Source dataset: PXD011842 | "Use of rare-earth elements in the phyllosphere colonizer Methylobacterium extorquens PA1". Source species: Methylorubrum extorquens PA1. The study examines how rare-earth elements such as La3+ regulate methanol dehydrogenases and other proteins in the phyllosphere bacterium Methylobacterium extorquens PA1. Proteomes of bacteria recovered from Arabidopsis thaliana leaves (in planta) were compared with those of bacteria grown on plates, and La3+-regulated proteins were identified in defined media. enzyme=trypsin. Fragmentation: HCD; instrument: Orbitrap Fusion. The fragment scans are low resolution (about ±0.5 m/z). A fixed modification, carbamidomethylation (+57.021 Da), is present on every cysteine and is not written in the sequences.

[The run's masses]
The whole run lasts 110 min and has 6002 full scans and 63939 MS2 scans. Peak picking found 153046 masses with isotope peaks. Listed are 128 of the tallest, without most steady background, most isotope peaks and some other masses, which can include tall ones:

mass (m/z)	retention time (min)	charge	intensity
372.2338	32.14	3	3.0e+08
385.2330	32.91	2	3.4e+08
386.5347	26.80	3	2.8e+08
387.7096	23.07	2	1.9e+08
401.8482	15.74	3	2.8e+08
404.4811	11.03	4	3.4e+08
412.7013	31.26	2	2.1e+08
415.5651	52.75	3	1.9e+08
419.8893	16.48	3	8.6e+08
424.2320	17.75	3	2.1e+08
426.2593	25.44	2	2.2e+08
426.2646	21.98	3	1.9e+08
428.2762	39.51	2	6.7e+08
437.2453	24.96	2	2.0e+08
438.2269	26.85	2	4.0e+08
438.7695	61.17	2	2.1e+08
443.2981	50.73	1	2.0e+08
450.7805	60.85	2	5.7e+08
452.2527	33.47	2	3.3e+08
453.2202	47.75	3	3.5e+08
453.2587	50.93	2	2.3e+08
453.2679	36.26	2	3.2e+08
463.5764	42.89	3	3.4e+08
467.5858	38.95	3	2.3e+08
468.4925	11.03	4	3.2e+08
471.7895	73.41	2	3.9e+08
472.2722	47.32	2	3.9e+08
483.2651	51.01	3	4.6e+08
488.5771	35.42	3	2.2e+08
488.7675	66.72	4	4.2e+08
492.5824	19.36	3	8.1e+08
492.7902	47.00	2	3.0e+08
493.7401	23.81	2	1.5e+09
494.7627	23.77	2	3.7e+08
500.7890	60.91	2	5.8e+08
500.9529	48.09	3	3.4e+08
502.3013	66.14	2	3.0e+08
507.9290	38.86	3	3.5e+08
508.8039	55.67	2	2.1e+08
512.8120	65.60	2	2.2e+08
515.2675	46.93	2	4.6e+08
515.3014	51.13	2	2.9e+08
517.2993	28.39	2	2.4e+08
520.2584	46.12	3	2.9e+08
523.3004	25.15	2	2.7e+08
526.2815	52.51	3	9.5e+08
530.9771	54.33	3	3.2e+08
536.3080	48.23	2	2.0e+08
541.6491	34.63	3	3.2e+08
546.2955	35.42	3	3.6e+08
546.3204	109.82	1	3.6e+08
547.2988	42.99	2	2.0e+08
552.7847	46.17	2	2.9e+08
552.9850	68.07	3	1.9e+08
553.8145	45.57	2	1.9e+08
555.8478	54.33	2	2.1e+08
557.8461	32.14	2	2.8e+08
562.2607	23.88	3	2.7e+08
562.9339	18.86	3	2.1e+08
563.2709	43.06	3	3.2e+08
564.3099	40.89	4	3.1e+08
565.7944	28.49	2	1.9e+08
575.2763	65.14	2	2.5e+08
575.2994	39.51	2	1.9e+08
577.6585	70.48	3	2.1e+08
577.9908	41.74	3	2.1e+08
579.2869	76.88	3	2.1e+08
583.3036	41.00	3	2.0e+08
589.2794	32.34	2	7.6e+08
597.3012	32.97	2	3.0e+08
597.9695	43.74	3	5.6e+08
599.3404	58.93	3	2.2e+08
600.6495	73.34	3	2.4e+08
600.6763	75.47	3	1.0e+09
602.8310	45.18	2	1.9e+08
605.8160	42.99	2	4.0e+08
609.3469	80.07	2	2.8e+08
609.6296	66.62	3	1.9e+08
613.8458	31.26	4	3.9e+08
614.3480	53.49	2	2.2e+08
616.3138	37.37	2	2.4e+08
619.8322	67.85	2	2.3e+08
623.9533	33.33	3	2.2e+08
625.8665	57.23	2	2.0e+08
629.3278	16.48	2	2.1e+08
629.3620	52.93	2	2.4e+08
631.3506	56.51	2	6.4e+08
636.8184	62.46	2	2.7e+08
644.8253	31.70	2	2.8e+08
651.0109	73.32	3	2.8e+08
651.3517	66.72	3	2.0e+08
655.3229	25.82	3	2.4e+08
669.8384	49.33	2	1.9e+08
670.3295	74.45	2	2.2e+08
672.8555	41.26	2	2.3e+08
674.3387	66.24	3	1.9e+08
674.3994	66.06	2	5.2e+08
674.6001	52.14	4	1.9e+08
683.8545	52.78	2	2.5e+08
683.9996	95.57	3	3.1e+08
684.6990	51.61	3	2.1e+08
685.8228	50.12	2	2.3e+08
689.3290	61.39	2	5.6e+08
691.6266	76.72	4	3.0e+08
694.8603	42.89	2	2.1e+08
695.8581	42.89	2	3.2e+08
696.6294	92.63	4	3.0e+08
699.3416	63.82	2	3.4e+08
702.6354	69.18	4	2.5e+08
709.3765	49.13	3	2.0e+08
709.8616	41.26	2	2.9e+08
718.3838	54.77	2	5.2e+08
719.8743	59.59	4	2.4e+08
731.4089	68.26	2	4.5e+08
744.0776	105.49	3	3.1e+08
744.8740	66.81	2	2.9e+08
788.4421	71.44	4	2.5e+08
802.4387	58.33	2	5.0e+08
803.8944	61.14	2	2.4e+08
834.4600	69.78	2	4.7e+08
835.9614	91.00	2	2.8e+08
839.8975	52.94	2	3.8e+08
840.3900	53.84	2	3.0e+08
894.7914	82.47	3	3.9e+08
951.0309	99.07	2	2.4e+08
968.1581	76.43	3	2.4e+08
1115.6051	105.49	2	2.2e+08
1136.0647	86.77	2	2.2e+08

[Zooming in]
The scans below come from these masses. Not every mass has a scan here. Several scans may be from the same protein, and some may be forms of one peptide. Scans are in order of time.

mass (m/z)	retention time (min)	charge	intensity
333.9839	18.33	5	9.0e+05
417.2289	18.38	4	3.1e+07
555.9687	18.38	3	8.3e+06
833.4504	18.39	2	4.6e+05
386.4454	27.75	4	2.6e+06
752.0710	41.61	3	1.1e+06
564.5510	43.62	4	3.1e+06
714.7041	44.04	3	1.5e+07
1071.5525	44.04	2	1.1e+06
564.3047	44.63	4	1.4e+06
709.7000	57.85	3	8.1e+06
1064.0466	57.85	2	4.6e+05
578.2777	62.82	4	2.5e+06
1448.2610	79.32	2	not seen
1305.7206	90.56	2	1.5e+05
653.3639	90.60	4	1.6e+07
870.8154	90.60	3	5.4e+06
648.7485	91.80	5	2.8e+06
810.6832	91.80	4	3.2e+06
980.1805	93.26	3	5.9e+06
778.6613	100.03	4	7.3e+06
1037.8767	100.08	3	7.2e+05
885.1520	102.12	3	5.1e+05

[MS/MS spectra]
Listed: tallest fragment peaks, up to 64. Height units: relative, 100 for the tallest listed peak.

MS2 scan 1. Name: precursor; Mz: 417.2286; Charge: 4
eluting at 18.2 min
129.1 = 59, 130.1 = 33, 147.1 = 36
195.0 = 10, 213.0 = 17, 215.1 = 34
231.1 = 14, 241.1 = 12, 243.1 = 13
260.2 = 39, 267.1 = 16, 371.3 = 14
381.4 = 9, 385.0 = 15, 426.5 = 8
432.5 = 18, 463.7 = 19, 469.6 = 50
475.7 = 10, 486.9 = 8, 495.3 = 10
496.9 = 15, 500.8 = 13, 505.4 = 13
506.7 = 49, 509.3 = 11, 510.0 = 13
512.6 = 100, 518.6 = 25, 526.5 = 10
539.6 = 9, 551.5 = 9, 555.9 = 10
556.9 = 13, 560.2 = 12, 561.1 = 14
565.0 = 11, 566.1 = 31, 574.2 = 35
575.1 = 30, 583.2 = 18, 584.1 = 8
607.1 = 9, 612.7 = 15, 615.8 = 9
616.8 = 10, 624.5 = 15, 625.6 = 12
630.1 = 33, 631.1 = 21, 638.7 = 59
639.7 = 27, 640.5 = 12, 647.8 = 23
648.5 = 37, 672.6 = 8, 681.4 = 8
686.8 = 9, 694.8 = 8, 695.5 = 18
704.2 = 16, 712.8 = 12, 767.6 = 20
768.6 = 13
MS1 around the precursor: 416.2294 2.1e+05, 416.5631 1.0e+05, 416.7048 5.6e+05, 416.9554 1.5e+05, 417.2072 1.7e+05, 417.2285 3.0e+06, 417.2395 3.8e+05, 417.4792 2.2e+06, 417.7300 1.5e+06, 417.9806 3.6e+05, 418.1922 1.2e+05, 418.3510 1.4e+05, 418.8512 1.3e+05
Marked peaks: 129.1 y1-H2O | 260.2 y2 | 147.1 y1 | 215.1 a2 | 647.8 y11 2+ | 243.1 b2 | 526.5 y4 | 555.9 y9 2+
Best candidate: IEEALRADKNHEIK (near certain)

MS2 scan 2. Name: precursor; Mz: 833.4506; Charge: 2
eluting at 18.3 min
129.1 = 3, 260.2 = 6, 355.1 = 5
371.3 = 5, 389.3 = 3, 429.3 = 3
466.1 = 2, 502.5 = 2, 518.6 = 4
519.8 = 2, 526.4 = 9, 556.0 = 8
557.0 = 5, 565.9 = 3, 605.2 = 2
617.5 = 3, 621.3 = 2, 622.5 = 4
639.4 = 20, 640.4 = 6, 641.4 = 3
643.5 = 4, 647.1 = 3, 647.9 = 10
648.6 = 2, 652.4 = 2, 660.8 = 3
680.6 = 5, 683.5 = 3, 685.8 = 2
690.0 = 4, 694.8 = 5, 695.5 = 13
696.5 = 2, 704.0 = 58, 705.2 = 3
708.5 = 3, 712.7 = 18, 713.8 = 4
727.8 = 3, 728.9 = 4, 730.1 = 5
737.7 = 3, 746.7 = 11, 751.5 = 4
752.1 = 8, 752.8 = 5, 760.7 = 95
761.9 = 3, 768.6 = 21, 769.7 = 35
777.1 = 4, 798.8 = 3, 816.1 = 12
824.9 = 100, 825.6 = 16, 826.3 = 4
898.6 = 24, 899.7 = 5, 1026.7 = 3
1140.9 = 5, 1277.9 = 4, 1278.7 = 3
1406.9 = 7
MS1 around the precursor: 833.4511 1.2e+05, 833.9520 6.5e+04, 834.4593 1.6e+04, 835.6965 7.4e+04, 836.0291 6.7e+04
Same neutral mass as scan 1, in a different charge state and at about the same time. Shared peaks include that scan's y2, y4, y9 2+ and y11 2+.
Marked peaks: 824.9 precursor-H2O 2+ | 760.7 b13 2+ | 704.0 b12 2+ | 898.6 b8 | 768.6 y6 | 712.7 y12 2+ or b6 | 695.5 b6-NH3 | 647.9 y11 2+ | 526.4 y4 | 556.0 y9 2+ | 260.2 y2 | 899.7 b8 13C | 371.3 y3-H2O | 1140.9 b10 | 622.5 y5-H2O | 777.1 y13 2+ | 389.3 y3 | 1026.7 b9 | 696.5 b6-NH3 13C
Best candidate: IEEALRADKNHEIK (near certain)

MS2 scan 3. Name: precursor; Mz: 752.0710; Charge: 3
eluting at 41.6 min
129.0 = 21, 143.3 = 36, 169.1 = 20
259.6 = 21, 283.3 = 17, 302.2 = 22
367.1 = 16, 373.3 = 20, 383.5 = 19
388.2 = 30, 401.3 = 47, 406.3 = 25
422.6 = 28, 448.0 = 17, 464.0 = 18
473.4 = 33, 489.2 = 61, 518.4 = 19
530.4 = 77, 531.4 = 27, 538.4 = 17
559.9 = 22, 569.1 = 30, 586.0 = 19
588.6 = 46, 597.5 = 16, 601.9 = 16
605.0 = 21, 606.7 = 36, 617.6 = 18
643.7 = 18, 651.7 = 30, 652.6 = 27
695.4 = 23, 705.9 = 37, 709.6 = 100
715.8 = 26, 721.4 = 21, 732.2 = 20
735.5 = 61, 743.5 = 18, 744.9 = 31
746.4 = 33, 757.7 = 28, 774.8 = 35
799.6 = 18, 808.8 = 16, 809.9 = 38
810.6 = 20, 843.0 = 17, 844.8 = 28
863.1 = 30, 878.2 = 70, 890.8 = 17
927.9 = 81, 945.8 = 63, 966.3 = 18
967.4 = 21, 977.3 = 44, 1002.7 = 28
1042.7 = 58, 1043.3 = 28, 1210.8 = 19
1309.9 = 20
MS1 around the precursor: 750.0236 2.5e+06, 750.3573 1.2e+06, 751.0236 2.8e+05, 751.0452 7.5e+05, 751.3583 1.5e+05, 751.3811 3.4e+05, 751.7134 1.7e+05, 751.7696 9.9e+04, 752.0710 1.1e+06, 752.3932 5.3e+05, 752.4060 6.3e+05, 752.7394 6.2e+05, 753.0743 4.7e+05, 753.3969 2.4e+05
Marked peaks: 927.9 y18 2+ | 530.4 y5 | 878.2 y17 2+ | 945.8 y9 | 1042.7 y20 2+ | 401.3 b4 | 977.3 y19 2+ | 809.9 y16 2+ | 705.9 b14 2+ | 143.3 a2 | 746.4 precursor-H2O 3+ | 473.4 y4 | 863.1 b17 2+ | 757.7 y7 | 844.8 y8 | 531.4 y5 13C | 302.2 b3 | 373.3 a4 | 1309.9 b13 | 1210.8 b12 | 586.0 y17 3+ | 743.5 y15-H2O 2+ | 643.7 y6 | 601.9 y12 2+
Best candidate: AVMVVHNETATGVTSNIGAVRK (near certain)

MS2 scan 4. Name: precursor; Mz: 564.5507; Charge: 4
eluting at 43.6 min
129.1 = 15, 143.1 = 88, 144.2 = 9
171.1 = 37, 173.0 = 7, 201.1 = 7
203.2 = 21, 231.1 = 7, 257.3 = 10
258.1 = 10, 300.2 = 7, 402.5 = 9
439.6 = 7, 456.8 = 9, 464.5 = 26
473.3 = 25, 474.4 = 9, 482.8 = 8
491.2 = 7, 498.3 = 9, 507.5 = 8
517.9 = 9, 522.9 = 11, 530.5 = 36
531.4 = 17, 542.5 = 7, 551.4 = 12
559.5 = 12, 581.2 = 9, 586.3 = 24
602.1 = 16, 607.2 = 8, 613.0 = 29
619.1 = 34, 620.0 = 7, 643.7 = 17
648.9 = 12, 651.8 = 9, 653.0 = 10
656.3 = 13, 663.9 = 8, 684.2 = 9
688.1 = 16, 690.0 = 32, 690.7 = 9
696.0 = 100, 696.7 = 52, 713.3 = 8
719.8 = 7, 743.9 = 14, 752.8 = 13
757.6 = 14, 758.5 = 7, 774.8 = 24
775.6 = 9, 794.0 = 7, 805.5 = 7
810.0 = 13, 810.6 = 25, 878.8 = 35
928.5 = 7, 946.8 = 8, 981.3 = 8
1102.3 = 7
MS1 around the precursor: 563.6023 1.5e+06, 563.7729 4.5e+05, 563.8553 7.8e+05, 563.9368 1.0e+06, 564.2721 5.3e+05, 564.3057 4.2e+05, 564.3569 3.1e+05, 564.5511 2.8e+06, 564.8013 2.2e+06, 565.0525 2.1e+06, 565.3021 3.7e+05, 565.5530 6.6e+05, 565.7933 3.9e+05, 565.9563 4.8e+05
Against scan 3, this peptide measures about 0.98 Da heavier. The peaks in common include scan 3's y4, y5, y6, y16 2+ and y17 3+.
Marked peaks: 696.0 y20 3+ | 143.1 a2 | 171.1 b2 | 530.5 y5 | 878.8 y17 2+ | 619.1 y18 3+ | 473.3 y4 | 586.3 y17 3+ | 643.7 y6 | 531.4 y5 13C | 129.1 y1-H2O | 810.0 y16 2+ | 752.8 y15 2+ | 402.5 y3 | 474.4 y4 13C | 946.8 y9 | 491.2 b9 2+
Best candidate: AVMVVHNETATGVTSN[Deamidated]IGAVRK (likely); or AVMVVHN[Deamidated]ETATGVTSNIGAVRK (long shot)

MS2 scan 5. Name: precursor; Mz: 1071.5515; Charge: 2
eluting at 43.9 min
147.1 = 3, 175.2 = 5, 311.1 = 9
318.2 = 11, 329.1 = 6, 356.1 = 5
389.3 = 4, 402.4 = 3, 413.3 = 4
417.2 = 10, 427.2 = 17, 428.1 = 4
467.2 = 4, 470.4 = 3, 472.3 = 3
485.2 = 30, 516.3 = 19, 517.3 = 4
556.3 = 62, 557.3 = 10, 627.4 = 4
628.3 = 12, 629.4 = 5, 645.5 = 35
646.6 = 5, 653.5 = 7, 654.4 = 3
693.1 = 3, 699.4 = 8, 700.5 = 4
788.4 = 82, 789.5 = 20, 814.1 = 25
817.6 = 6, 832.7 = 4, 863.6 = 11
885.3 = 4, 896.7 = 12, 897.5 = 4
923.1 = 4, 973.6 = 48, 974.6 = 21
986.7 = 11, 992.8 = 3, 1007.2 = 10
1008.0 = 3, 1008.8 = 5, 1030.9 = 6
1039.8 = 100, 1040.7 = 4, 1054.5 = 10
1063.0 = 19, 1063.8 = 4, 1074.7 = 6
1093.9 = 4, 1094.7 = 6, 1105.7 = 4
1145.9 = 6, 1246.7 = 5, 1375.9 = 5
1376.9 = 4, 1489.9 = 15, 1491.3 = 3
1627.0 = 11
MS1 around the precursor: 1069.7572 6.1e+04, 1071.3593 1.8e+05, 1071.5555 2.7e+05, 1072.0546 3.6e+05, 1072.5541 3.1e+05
Marked peaks: 973.6 y10 | 814.1 y16 2+ | 974.6 y10 13C | 516.3 b5 | 1489.9 y15 | 896.7 b8 | 1627.0 y16 | 863.6 y17 2+ | 986.7 y19 2+ | 318.2 b3 | 417.2 b4 | 699.4 y7-NH3 | 653.5 b6 | 817.6 y8 | 1074.7 y11 | 1375.9 y14 | 175.2 y1 | 1246.7 y13 | 517.3 b5 13C | 700.5 y7-NH3 13C | 389.3 a4 | 897.5 b8 13C | 1376.9 y14 13C | 654.4 b6 13C | 402.4 y4
Best candidate: AVM[Oxidation]VVHNETATGVTSNIGAVR (near certain)

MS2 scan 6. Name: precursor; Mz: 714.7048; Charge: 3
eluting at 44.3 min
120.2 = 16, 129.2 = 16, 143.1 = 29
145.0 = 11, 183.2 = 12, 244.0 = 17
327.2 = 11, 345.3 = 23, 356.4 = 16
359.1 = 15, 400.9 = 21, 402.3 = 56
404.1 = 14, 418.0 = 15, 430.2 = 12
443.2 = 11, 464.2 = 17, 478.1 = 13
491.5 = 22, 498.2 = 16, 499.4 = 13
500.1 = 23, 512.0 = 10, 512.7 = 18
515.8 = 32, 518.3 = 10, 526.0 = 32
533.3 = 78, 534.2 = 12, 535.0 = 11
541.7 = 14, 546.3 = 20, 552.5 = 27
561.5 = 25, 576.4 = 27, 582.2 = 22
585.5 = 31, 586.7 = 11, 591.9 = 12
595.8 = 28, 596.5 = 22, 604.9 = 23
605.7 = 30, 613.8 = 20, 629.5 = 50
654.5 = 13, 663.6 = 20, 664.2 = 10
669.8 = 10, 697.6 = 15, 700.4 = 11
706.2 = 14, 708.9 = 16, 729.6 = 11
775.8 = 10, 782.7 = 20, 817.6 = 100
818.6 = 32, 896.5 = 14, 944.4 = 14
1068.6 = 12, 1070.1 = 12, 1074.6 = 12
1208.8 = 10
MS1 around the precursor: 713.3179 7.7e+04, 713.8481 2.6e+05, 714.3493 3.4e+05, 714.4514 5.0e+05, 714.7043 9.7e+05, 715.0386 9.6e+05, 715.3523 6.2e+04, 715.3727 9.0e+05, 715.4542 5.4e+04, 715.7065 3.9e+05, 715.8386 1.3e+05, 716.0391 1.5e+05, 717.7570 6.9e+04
The same neutral mass as scan 5, in a different charge state and at about the same time. Recurring here: that scan's b8, y4, y8 and y11.
Marked peaks: 817.6 y8 | 402.3 y4 | 629.5 y6 | 515.8 y5 | 818.6 y8 13C | 526.0 b10-H2O 2+ | 585.5 b11 2+ | 576.4 y17 3+ or b11-H2O 2+ | 345.3 y3 | 663.6 b13 2+ | 613.8 b12 2+ | 708.9 precursor-H2O 3+ | 359.1 y7 2+ | 896.5 b8 | 654.5 b13-H2O 2+ | 1074.6 y11 | 1068.6 b10 | 327.2 b6 2+ or y3-H2O
Best candidate: AVM[Oxidation]VVHNETATGVTSNIGAVR (near certain)

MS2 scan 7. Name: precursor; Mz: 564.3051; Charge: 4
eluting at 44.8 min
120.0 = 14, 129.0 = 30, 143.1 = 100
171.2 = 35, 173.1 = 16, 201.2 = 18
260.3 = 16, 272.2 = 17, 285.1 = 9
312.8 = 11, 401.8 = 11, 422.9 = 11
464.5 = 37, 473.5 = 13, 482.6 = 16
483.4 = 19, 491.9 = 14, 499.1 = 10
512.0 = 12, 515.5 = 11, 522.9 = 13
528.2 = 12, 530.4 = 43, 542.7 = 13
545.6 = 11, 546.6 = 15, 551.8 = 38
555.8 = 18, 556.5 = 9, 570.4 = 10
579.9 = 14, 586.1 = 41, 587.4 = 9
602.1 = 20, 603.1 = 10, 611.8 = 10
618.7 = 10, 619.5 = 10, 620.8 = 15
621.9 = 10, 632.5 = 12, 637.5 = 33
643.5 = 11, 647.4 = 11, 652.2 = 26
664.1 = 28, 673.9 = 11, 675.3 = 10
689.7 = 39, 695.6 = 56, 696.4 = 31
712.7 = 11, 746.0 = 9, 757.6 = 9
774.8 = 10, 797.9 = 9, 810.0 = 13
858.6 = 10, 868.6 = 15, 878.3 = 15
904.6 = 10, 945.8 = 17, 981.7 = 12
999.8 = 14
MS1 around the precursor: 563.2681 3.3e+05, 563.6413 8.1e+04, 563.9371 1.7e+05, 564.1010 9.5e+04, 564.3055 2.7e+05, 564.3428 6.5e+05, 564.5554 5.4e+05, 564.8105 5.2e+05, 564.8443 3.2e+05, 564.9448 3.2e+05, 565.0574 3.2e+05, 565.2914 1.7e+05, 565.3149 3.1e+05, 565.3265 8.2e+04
The same neutral mass as scan 3, at another charge, but 3 min later. Shared peaks include scan 3's y5, y6, y7, y9, y12 2+, y17 2+ and y17 3+.
Marked peaks: 143.1 a2 | 695.6 y20 3+ | 530.4 y5 | 586.1 y17 3+ | 171.2 b2 | 637.5 b6 or y13 2+ | 129.0 y1-H2O | 602.1 y12 2+ | 945.8 y9 | 878.3 y17 2+ | 473.5 y4 or y9 2+ | 522.9 y10 2+ | 981.7 b9 | 643.5 y6 | 422.9 y8 2+ | 757.6 y7
Best candidate: AVMVVHNETATGVTSNIGAVRK (near certain)

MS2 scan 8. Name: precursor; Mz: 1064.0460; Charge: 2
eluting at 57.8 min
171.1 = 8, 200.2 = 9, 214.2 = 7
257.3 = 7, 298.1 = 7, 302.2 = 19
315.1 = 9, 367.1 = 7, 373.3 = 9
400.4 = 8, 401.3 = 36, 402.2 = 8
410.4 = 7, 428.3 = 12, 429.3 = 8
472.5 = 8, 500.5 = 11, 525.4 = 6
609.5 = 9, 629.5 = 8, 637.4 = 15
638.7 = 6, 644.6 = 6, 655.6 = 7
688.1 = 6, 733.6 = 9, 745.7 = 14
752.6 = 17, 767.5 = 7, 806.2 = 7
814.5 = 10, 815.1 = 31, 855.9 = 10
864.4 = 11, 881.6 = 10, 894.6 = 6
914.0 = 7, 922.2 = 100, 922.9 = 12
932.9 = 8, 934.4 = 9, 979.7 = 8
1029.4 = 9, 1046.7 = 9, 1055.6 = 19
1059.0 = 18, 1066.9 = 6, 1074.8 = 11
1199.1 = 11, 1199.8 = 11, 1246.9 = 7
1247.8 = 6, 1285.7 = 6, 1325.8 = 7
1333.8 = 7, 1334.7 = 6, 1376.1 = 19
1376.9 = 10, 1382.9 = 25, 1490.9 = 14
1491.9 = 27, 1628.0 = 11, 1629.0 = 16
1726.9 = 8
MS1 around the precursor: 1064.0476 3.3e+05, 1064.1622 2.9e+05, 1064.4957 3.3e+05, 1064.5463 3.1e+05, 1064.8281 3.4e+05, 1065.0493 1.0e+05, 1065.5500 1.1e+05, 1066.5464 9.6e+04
Against scan 5, the neutral mass is about 15.01 Da lighter. Recurring here: scan 5's y11, y13, y14 and y16 2+. Moved by the same mass: that scan's b8 to 881.6.
Marked peaks: 401.3 b4 | 302.2 b3 | 1376.1 y14 | 752.6 b7 | 637.4 b6 | 1490.9 y15 | 864.4 b8-NH3 or y17 2+ | 500.5 b5 | 1074.8 y11 | 1628.0 y16 | 1376.9 y14 13C | 814.5 y16 2+ | 881.6 b8 | 373.3 a4 | 609.5 a6 | 629.5 y6 | 1726.9 y17 | 171.1 b2 | 402.2 b4 13C | 472.5 a5 | 1246.9 y13 | 257.3 y2-NH3 | 1247.8 y13 13C
Best candidate: AVMVVHN[Deamidated]ETATGVTSNIGAVR (near certain)

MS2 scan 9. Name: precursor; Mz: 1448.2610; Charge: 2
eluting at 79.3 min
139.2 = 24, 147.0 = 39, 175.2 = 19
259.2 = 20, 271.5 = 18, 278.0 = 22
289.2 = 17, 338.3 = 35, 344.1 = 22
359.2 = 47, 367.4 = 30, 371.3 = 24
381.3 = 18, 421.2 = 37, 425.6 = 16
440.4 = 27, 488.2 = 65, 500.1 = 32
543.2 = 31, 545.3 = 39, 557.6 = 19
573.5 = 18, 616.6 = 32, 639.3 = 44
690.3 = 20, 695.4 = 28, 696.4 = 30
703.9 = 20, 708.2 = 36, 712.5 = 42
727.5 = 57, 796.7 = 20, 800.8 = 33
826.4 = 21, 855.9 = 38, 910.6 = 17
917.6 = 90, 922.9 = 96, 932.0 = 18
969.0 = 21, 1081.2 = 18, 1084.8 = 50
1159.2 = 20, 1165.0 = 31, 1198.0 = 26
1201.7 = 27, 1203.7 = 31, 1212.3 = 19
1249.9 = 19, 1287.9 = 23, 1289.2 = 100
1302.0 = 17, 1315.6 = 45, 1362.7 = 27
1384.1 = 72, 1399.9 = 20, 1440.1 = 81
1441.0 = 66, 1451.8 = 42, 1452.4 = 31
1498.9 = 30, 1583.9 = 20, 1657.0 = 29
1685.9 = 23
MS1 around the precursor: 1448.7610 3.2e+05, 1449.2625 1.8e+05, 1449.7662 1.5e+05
Marked peaks: 1440.1 precursor-NH3 2+ | 488.2 y4 | 1084.8 y9 | 359.2 y3 | 696.4 b7 | 1498.9 y14 | 371.3 a4 | 175.2 y1 | 381.3 b4-H2O
Best candidate: LGLDVVVQEEEWGTGAKPEKIEEALR (very likely)

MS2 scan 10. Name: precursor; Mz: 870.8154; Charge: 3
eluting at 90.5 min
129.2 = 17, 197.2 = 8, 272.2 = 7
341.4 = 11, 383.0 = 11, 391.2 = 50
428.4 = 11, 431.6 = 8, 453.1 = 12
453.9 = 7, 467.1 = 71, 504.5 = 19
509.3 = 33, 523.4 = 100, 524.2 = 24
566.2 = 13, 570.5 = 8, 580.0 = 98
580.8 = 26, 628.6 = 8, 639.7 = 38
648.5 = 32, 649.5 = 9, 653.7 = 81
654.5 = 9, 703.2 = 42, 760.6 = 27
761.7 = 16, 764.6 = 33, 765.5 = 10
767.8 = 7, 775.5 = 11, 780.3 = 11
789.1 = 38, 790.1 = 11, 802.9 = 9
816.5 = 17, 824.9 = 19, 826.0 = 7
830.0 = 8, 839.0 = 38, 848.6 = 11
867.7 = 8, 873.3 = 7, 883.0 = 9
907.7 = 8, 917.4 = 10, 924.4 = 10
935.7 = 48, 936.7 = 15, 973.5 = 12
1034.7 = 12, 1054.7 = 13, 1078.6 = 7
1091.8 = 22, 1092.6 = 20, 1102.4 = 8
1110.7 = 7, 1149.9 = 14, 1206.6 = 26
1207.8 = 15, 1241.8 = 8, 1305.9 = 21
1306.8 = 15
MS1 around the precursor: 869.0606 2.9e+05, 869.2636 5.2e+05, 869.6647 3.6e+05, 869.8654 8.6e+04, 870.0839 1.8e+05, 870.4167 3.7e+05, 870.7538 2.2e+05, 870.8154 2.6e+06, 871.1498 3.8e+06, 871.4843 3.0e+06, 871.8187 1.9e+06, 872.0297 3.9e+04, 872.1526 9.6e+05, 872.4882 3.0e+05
Marked peaks: 523.4 b11 2+ | 580.0 b12 2+ | 653.7 b13 2+ or y13 2+ | 467.1 b10 2+ | 935.7 y9 | 703.2 b14 2+ | 789.1 b16 2+ | 764.6 b8 | 648.5 y6 | 760.6 b15 2+ | 1206.6 y24 2+ | 1091.8 y11 | 1305.9 y13 or b13 | 504.5 y4 | 129.2 y1-H2O | 936.7 y9 13C | 1149.9 y23 2+ | 1034.7 y10 | 848.6 y8 | 428.4 b4 | 383.0 b8 2+ | 780.3 b16-H2O 2+ | 765.5 b8 13C | 924.4 y18 2+ | 649.5 y6 13C | 570.5 b6 | 431.6 b9 2+ | 1241.8 y25 2+ | 873.3 b18-H2O 2+ | 1110.7 b23 2+
Best candidate: KAIDAAGHPALLFVDGVSSIGSLPFK (near certain)

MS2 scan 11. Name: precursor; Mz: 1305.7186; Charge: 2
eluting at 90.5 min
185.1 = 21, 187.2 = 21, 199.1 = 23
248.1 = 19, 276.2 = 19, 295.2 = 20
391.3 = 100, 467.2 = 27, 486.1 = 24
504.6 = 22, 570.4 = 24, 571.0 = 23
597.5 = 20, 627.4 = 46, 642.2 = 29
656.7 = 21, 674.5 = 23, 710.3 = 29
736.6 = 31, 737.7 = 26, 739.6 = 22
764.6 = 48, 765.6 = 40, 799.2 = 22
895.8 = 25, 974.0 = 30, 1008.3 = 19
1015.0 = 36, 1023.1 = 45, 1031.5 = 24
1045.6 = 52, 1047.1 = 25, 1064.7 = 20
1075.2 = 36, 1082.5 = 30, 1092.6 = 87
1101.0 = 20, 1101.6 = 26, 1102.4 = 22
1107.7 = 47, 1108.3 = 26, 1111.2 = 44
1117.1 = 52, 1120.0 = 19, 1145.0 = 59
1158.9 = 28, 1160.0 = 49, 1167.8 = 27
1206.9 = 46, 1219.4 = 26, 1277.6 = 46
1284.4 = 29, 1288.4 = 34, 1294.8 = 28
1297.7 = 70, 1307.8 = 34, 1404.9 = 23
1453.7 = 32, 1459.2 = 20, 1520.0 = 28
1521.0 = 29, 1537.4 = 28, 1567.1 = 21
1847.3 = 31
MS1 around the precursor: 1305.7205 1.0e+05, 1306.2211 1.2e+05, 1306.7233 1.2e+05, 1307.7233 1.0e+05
The same neutral mass as scan 10, in a different charge state and at about the same time. Shared peaks include that scan's b6, b8 and y4.
Marked peaks: 391.3 y3 | 1045.6 b11 | 764.6 b8 | 627.4 b7 | 1206.9 y12 | 736.6 a8 | 1847.3 y18 | 1521.0 b15 13C | 1158.9 b12 | 1520.0 b15 | 570.4 b6 | 1404.9 b14 | 504.6 y4 | 295.2 b3-H2O | 276.2 y2-H2O
Best candidate: KAIDAAGHPALLFVDGVSSIGSLPFK (very likely)

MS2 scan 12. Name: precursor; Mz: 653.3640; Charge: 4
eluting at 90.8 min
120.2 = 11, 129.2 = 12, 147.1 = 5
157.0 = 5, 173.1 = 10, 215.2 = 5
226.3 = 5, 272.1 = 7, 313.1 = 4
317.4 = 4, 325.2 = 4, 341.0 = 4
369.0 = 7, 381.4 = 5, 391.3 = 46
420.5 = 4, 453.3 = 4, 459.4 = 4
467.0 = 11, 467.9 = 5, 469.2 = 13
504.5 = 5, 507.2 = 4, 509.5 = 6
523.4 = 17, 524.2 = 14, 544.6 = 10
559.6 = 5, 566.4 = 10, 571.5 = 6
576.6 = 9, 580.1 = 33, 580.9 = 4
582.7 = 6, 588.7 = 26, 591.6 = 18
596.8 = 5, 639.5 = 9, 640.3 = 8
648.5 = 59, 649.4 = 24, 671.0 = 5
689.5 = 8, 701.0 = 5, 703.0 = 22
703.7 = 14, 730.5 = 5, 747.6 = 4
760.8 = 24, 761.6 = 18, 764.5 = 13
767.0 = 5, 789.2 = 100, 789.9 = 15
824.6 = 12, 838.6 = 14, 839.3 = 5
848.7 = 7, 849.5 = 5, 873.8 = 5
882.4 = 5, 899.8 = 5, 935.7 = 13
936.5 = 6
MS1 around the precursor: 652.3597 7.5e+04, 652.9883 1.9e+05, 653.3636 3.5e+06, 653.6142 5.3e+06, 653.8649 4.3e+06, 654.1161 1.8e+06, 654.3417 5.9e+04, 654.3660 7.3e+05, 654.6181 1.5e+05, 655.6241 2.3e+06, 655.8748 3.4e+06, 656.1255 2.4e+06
The same neutral mass as scan 10, at another charge and at about the same time. Shared peaks include scan 10's b12 2+, b14 2+, b15 2+, b16 2+, y4, y6, y8 and y9.
Marked peaks: 789.2 b16 2+ | 648.5 y6 | 391.3 y3 | 580.1 b12 2+ | 588.7 b18 3+ | 649.4 y6 13C | 760.8 b15 2+ | 703.0 b14 2+ | 761.6 y7 | 523.4 b11 2+ | 838.6 b17 2+ | 935.7 y9 | 764.5 b8 | 469.2 b14 3+ | 129.2 y1-H2O | 120.2 imm(F) | 467.0 b10 2+ | 848.7 y8 | 504.5 y4 | 381.4 y7 2+ | 849.5 y8 13C | 747.6 b8-NH3
Best candidate: KAIDAAGHPALLFVDGVSSIGSLPFK (near certain)

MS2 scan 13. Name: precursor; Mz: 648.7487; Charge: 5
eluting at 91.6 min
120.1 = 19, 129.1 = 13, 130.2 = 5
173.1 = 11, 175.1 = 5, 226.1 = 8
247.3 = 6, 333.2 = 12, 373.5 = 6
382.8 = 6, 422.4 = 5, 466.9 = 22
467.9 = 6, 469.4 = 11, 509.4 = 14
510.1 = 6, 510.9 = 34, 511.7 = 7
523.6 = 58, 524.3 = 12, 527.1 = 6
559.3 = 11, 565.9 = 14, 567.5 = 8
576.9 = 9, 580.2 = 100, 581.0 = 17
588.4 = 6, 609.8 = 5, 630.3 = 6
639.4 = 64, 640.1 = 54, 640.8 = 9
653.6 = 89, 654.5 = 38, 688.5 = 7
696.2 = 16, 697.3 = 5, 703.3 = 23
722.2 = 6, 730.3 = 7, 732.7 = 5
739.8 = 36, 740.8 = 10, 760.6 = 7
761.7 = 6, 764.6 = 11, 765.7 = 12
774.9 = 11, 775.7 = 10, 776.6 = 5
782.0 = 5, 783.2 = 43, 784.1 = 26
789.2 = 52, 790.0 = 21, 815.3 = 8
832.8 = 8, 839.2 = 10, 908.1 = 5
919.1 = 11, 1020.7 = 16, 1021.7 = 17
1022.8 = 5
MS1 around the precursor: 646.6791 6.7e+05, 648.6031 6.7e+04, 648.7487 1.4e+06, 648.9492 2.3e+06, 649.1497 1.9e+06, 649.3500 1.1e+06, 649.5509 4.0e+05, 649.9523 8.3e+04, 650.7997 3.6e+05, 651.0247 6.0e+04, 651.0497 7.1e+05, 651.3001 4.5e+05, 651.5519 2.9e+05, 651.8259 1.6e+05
Relative to scan 12, the neutral mass is about 629.28 Da heavier. The peaks in common include that scan's b10 2+, b11 2+, b12 2+, b15 2+ and b16 2+. Moved by the same mass, divided by the ion's charge: scan 12's y3 to 1020.7 (y8 here), y7 2+ to 696.2 (y12 2+ here).
Marked peaks: 580.2 b12 2+ | 653.6 b13 2+ | 639.4 y11 2+ | 523.6 b11 2+ | 789.2 b16 2+ | 783.2 y14 2+ | 739.8 y13 2+ | 510.9 y8 2+ | 703.3 b22 3+ or b14 2+ | 466.9 b10 2+ | 120.1 imm(F) | 696.2 y12 2+ | 1020.7 y8 | 129.1 y1-H2O | 333.2 y2 | 559.3 y4-H2O or b17 3+ | 567.5 y9 2+ | 760.6 b15 2+ | 630.3 y5-H2O | 382.8 b8 2+
Best candidate: KAIDAAGHPALLFVDGVSSIGSLPFKADEWK (near certain)

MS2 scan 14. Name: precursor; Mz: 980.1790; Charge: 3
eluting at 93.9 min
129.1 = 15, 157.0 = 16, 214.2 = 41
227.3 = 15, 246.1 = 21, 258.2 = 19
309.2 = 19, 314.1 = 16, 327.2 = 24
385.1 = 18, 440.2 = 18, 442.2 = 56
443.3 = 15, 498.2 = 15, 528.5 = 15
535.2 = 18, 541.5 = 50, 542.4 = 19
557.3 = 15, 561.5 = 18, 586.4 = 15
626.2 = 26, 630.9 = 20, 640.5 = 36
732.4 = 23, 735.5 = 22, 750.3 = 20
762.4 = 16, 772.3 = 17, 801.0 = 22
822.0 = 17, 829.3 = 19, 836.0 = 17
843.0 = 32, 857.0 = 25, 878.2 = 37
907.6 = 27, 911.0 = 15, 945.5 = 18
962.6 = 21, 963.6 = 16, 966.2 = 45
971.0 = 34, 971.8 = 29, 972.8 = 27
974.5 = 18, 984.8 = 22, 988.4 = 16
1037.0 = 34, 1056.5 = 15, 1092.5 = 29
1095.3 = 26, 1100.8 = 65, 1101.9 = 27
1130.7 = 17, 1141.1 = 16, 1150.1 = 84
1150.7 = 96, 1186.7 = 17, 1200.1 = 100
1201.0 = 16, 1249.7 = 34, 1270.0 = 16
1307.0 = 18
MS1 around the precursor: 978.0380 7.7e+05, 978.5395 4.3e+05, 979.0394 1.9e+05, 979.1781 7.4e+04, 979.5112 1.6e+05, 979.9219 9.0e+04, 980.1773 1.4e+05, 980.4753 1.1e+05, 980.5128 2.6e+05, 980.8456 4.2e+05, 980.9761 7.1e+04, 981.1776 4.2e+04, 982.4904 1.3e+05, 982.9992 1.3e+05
Marked peaks: 1200.1 y21 2+ | 1150.1 y20 2+ | 1100.8 y19 2+ | 442.2 b4 | 541.5 b5 | 214.2 b2 | 640.5 b6 | 843.0 y15 2+ | 907.6 y16 2+ | 327.2 b3 | 750.3 y14 2+ | 542.4 b5 13C | 1307.0 y23 2+ | 974.5 precursor-H2O 3+ | 157.0 b1 or y1-H2O | 443.3 b4 13C | 129.1 a1
Best candidate: [Carbamyl]-LGLDVVVQEEEWGTGAKPEKIEEALR (very likely)

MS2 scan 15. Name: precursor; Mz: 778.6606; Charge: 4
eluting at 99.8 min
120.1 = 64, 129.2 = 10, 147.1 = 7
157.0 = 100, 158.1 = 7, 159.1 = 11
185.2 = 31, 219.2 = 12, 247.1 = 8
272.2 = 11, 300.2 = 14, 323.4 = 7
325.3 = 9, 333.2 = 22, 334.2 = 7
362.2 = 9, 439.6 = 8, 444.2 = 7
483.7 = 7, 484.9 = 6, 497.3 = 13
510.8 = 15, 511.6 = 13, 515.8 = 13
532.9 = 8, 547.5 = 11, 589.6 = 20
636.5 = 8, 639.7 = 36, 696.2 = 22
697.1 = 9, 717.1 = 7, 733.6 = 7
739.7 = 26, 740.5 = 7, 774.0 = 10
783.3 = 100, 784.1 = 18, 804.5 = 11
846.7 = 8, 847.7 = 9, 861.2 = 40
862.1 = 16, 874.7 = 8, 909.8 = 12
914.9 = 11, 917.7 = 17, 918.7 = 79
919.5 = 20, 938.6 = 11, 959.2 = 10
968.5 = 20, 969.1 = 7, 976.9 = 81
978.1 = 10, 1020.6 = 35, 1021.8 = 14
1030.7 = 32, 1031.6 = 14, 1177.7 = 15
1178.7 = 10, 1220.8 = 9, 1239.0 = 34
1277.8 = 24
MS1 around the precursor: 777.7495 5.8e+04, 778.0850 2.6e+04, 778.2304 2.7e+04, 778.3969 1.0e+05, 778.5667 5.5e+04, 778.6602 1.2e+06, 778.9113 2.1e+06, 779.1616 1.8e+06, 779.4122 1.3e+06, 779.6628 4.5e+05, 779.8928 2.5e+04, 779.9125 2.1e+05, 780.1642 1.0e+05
Relative to scan 13, the neutral mass is about 128.09 Da lighter. Recurring here: that scan's y2, y8, y13 2+ and y14 2+. Shifted by that mass, divided by the ion's charge: that scan's b12 2+ to 515.8 (b11 2+ here), b13 2+ to 589.6 (b12 2+ here).
Marked peaks: 783.3 y14 2+ | 976.9 y28 3+ | 918.7 y17 2+ | 120.1 imm(F) | 861.2 y16 2+ | 1020.6 y8 | 1239.0 y23 2+ | 1030.7 b11 | 185.2 b2 | 739.7 y13 2+ | 1277.8 y11 | 333.2 y2 | 589.6 b12 2+ | 968.5 y18 2+ | 917.7 b10 | 1177.7 b12 | 300.2 b3 | 1031.6 b11 13C | 1021.8 y8 13C | 515.8 b11 2+ | 272.2 a3 | 914.9 y26 3+ | 159.1 imm(W) | 804.5 b9 | 938.6 y27 3+ | 959.2 y18-H2O 2+ | 1178.7 b12 13C | 129.2 y1-H2O | 1220.8 y10 | 636.5 b7 | 733.6 b8 | 147.1 y1 | 444.2 y3-H2O
Best candidate: AIDAAGHPALLFVDGVSSIGSLPFKADEWK (near certain)

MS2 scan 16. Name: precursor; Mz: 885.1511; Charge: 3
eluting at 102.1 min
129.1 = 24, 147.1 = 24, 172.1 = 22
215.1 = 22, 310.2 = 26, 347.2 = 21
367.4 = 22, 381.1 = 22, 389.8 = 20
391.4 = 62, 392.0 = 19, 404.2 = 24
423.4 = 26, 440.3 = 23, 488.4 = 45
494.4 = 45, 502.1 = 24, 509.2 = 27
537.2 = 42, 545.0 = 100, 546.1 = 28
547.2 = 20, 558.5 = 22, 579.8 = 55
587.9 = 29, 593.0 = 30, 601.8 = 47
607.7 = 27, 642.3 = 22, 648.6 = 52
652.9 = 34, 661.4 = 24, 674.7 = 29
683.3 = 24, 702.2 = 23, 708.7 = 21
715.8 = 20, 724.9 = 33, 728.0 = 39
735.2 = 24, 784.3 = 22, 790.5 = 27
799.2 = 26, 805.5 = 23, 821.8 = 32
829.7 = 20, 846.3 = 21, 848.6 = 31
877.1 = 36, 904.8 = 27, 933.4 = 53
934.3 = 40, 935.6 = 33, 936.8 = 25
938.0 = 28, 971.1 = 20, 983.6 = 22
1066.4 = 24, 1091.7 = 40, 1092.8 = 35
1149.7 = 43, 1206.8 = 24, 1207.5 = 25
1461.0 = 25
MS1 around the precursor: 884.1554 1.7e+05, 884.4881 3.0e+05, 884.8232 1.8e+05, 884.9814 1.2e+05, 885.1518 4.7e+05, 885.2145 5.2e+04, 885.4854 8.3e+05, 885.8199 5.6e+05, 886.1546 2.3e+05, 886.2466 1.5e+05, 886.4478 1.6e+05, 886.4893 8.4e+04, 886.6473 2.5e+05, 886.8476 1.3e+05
Relative to scan 12, the neutral mass is about 43.00 Da heavier. The peaks in common include scan 12's y3, y6, y8 and y9. Shifted by that mass, divided by the ion's charge: that scan's b10 2+ to 488.4, b11 2+ to 545.0, b12 2+ to 601.8, b14 2+ to 724.9.
Marked peaks: 545.0 b11 2+ | 391.4 y3 | 648.6 y6 | 601.8 b12 2+ | 488.4 b10 2+ | 1149.7 y23 2+ | 1091.7 y11 | 1092.8 y11 13C | 724.9 b14 2+ | 935.6 y9 | 848.6 y8 | 790.5 b8-NH3 | 936.8 y9 13C | 147.1 y1 | 129.1 y1-H2O | 404.2 b8 2+ | 1206.8 y12 | 172.1 b1 | 983.6 y19-H2O 2+
Best candidate: [Carbamyl]-KAIDAAGHPALLFVDGVSSIGSLPFK (likely)

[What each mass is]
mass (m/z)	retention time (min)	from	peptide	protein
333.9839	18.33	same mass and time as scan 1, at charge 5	IEEALRADKNHEIK	Serine--glyoxylate aminotransferase (A0AAX3WMZ9)
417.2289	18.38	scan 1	IEEALRADKNHEIK	Serine--glyoxylate aminotransferase (A0AAX3WMZ9)
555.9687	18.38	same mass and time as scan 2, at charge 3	IEEALRADKNHEIK	Serine--glyoxylate aminotransferase (A0AAX3WMZ9)
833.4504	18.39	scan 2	IEEALRADKNHEIK	Serine--glyoxylate aminotransferase (A0AAX3WMZ9)
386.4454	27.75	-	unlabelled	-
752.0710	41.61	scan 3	AVMVVHNETATGVTSNIGAVRK	Serine--glyoxylate aminotransferase (A0AAX3WMZ9)
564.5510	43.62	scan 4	AVMVVHNETATGVTSN[Deamidated]IGAVRK (uncertain)	Serine--glyoxylate aminotransferase (A0AAX3WMZ9), if the peptide is right
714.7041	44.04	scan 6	AVM[Oxidation]VVHNETATGVTSNIGAVR	Serine--glyoxylate aminotransferase (A0AAX3WMZ9)
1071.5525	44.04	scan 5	AVM[Oxidation]VVHNETATGVTSNIGAVR	Serine--glyoxylate aminotransferase (A0AAX3WMZ9)
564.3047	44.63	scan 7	AVMVVHNETATGVTSNIGAVRK	Serine--glyoxylate aminotransferase (A0AAX3WMZ9)
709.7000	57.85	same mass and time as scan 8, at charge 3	AVMVVHN[Deamidated]ETATGVTSNIGAVR	Serine--glyoxylate aminotransferase (A0AAX3WMZ9)
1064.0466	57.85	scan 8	AVMVVHN[Deamidated]ETATGVTSNIGAVR	Serine--glyoxylate aminotransferase (A0AAX3WMZ9)
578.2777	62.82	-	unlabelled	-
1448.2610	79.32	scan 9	LGLDVVVQEEEWGTGAKPEKIEEALR	Serine--glyoxylate aminotransferase (A0AAX3WMZ9)
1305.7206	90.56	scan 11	KAIDAAGHPALLFVDGVSSIGSLPFK	Serine--glyoxylate aminotransferase (A0AAX3WMZ9)
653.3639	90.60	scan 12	KAIDAAGHPALLFVDGVSSIGSLPFK	Serine--glyoxylate aminotransferase (A0AAX3WMZ9)
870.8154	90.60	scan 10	KAIDAAGHPALLFVDGVSSIGSLPFK	Serine--glyoxylate aminotransferase (A0AAX3WMZ9)
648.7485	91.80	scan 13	KAIDAAGHPALLFVDGVSSIGSLPFKADEWK	Serine--glyoxylate aminotransferase (A0AAX3WMZ9)
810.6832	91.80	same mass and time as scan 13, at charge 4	KAIDAAGHPALLFVDGVSSIGSLPFKADEWK	Serine--glyoxylate aminotransferase (A0AAX3WMZ9)
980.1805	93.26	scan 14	[Carbamyl]-LGLDVVVQEEEWGTGAKPEKIEEALR	Serine--glyoxylate aminotransferase (A0AAX3WMZ9)
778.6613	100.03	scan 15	AIDAAGHPALLFVDGVSSIGSLPFKADEWK	Serine--glyoxylate aminotransferase (A0AAX3WMZ9)
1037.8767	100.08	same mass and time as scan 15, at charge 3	AIDAAGHPALLFVDGVSSIGSLPFKADEWK	Serine--glyoxylate aminotransferase (A0AAX3WMZ9)
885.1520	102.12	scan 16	[Carbamyl]-KAIDAAGHPALLFVDGVSSIGSLPFK (uncertain)	Serine--glyoxylate aminotransferase (A0AAX3WMZ9), if the peptide is right

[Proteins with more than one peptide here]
- Scans 1, 2, 3, 5, 6, 7, 8, 9, 10, 11, 12, 13, 14 and 15: 7 peptides of Serine--glyoxylate aminotransferase (KEC54_10185, A0AAX3WMZ9, Methylorubrum extorquens). These scans cover residues 106-191 of its 402 residues. Scans 4 and 16 may belong here too.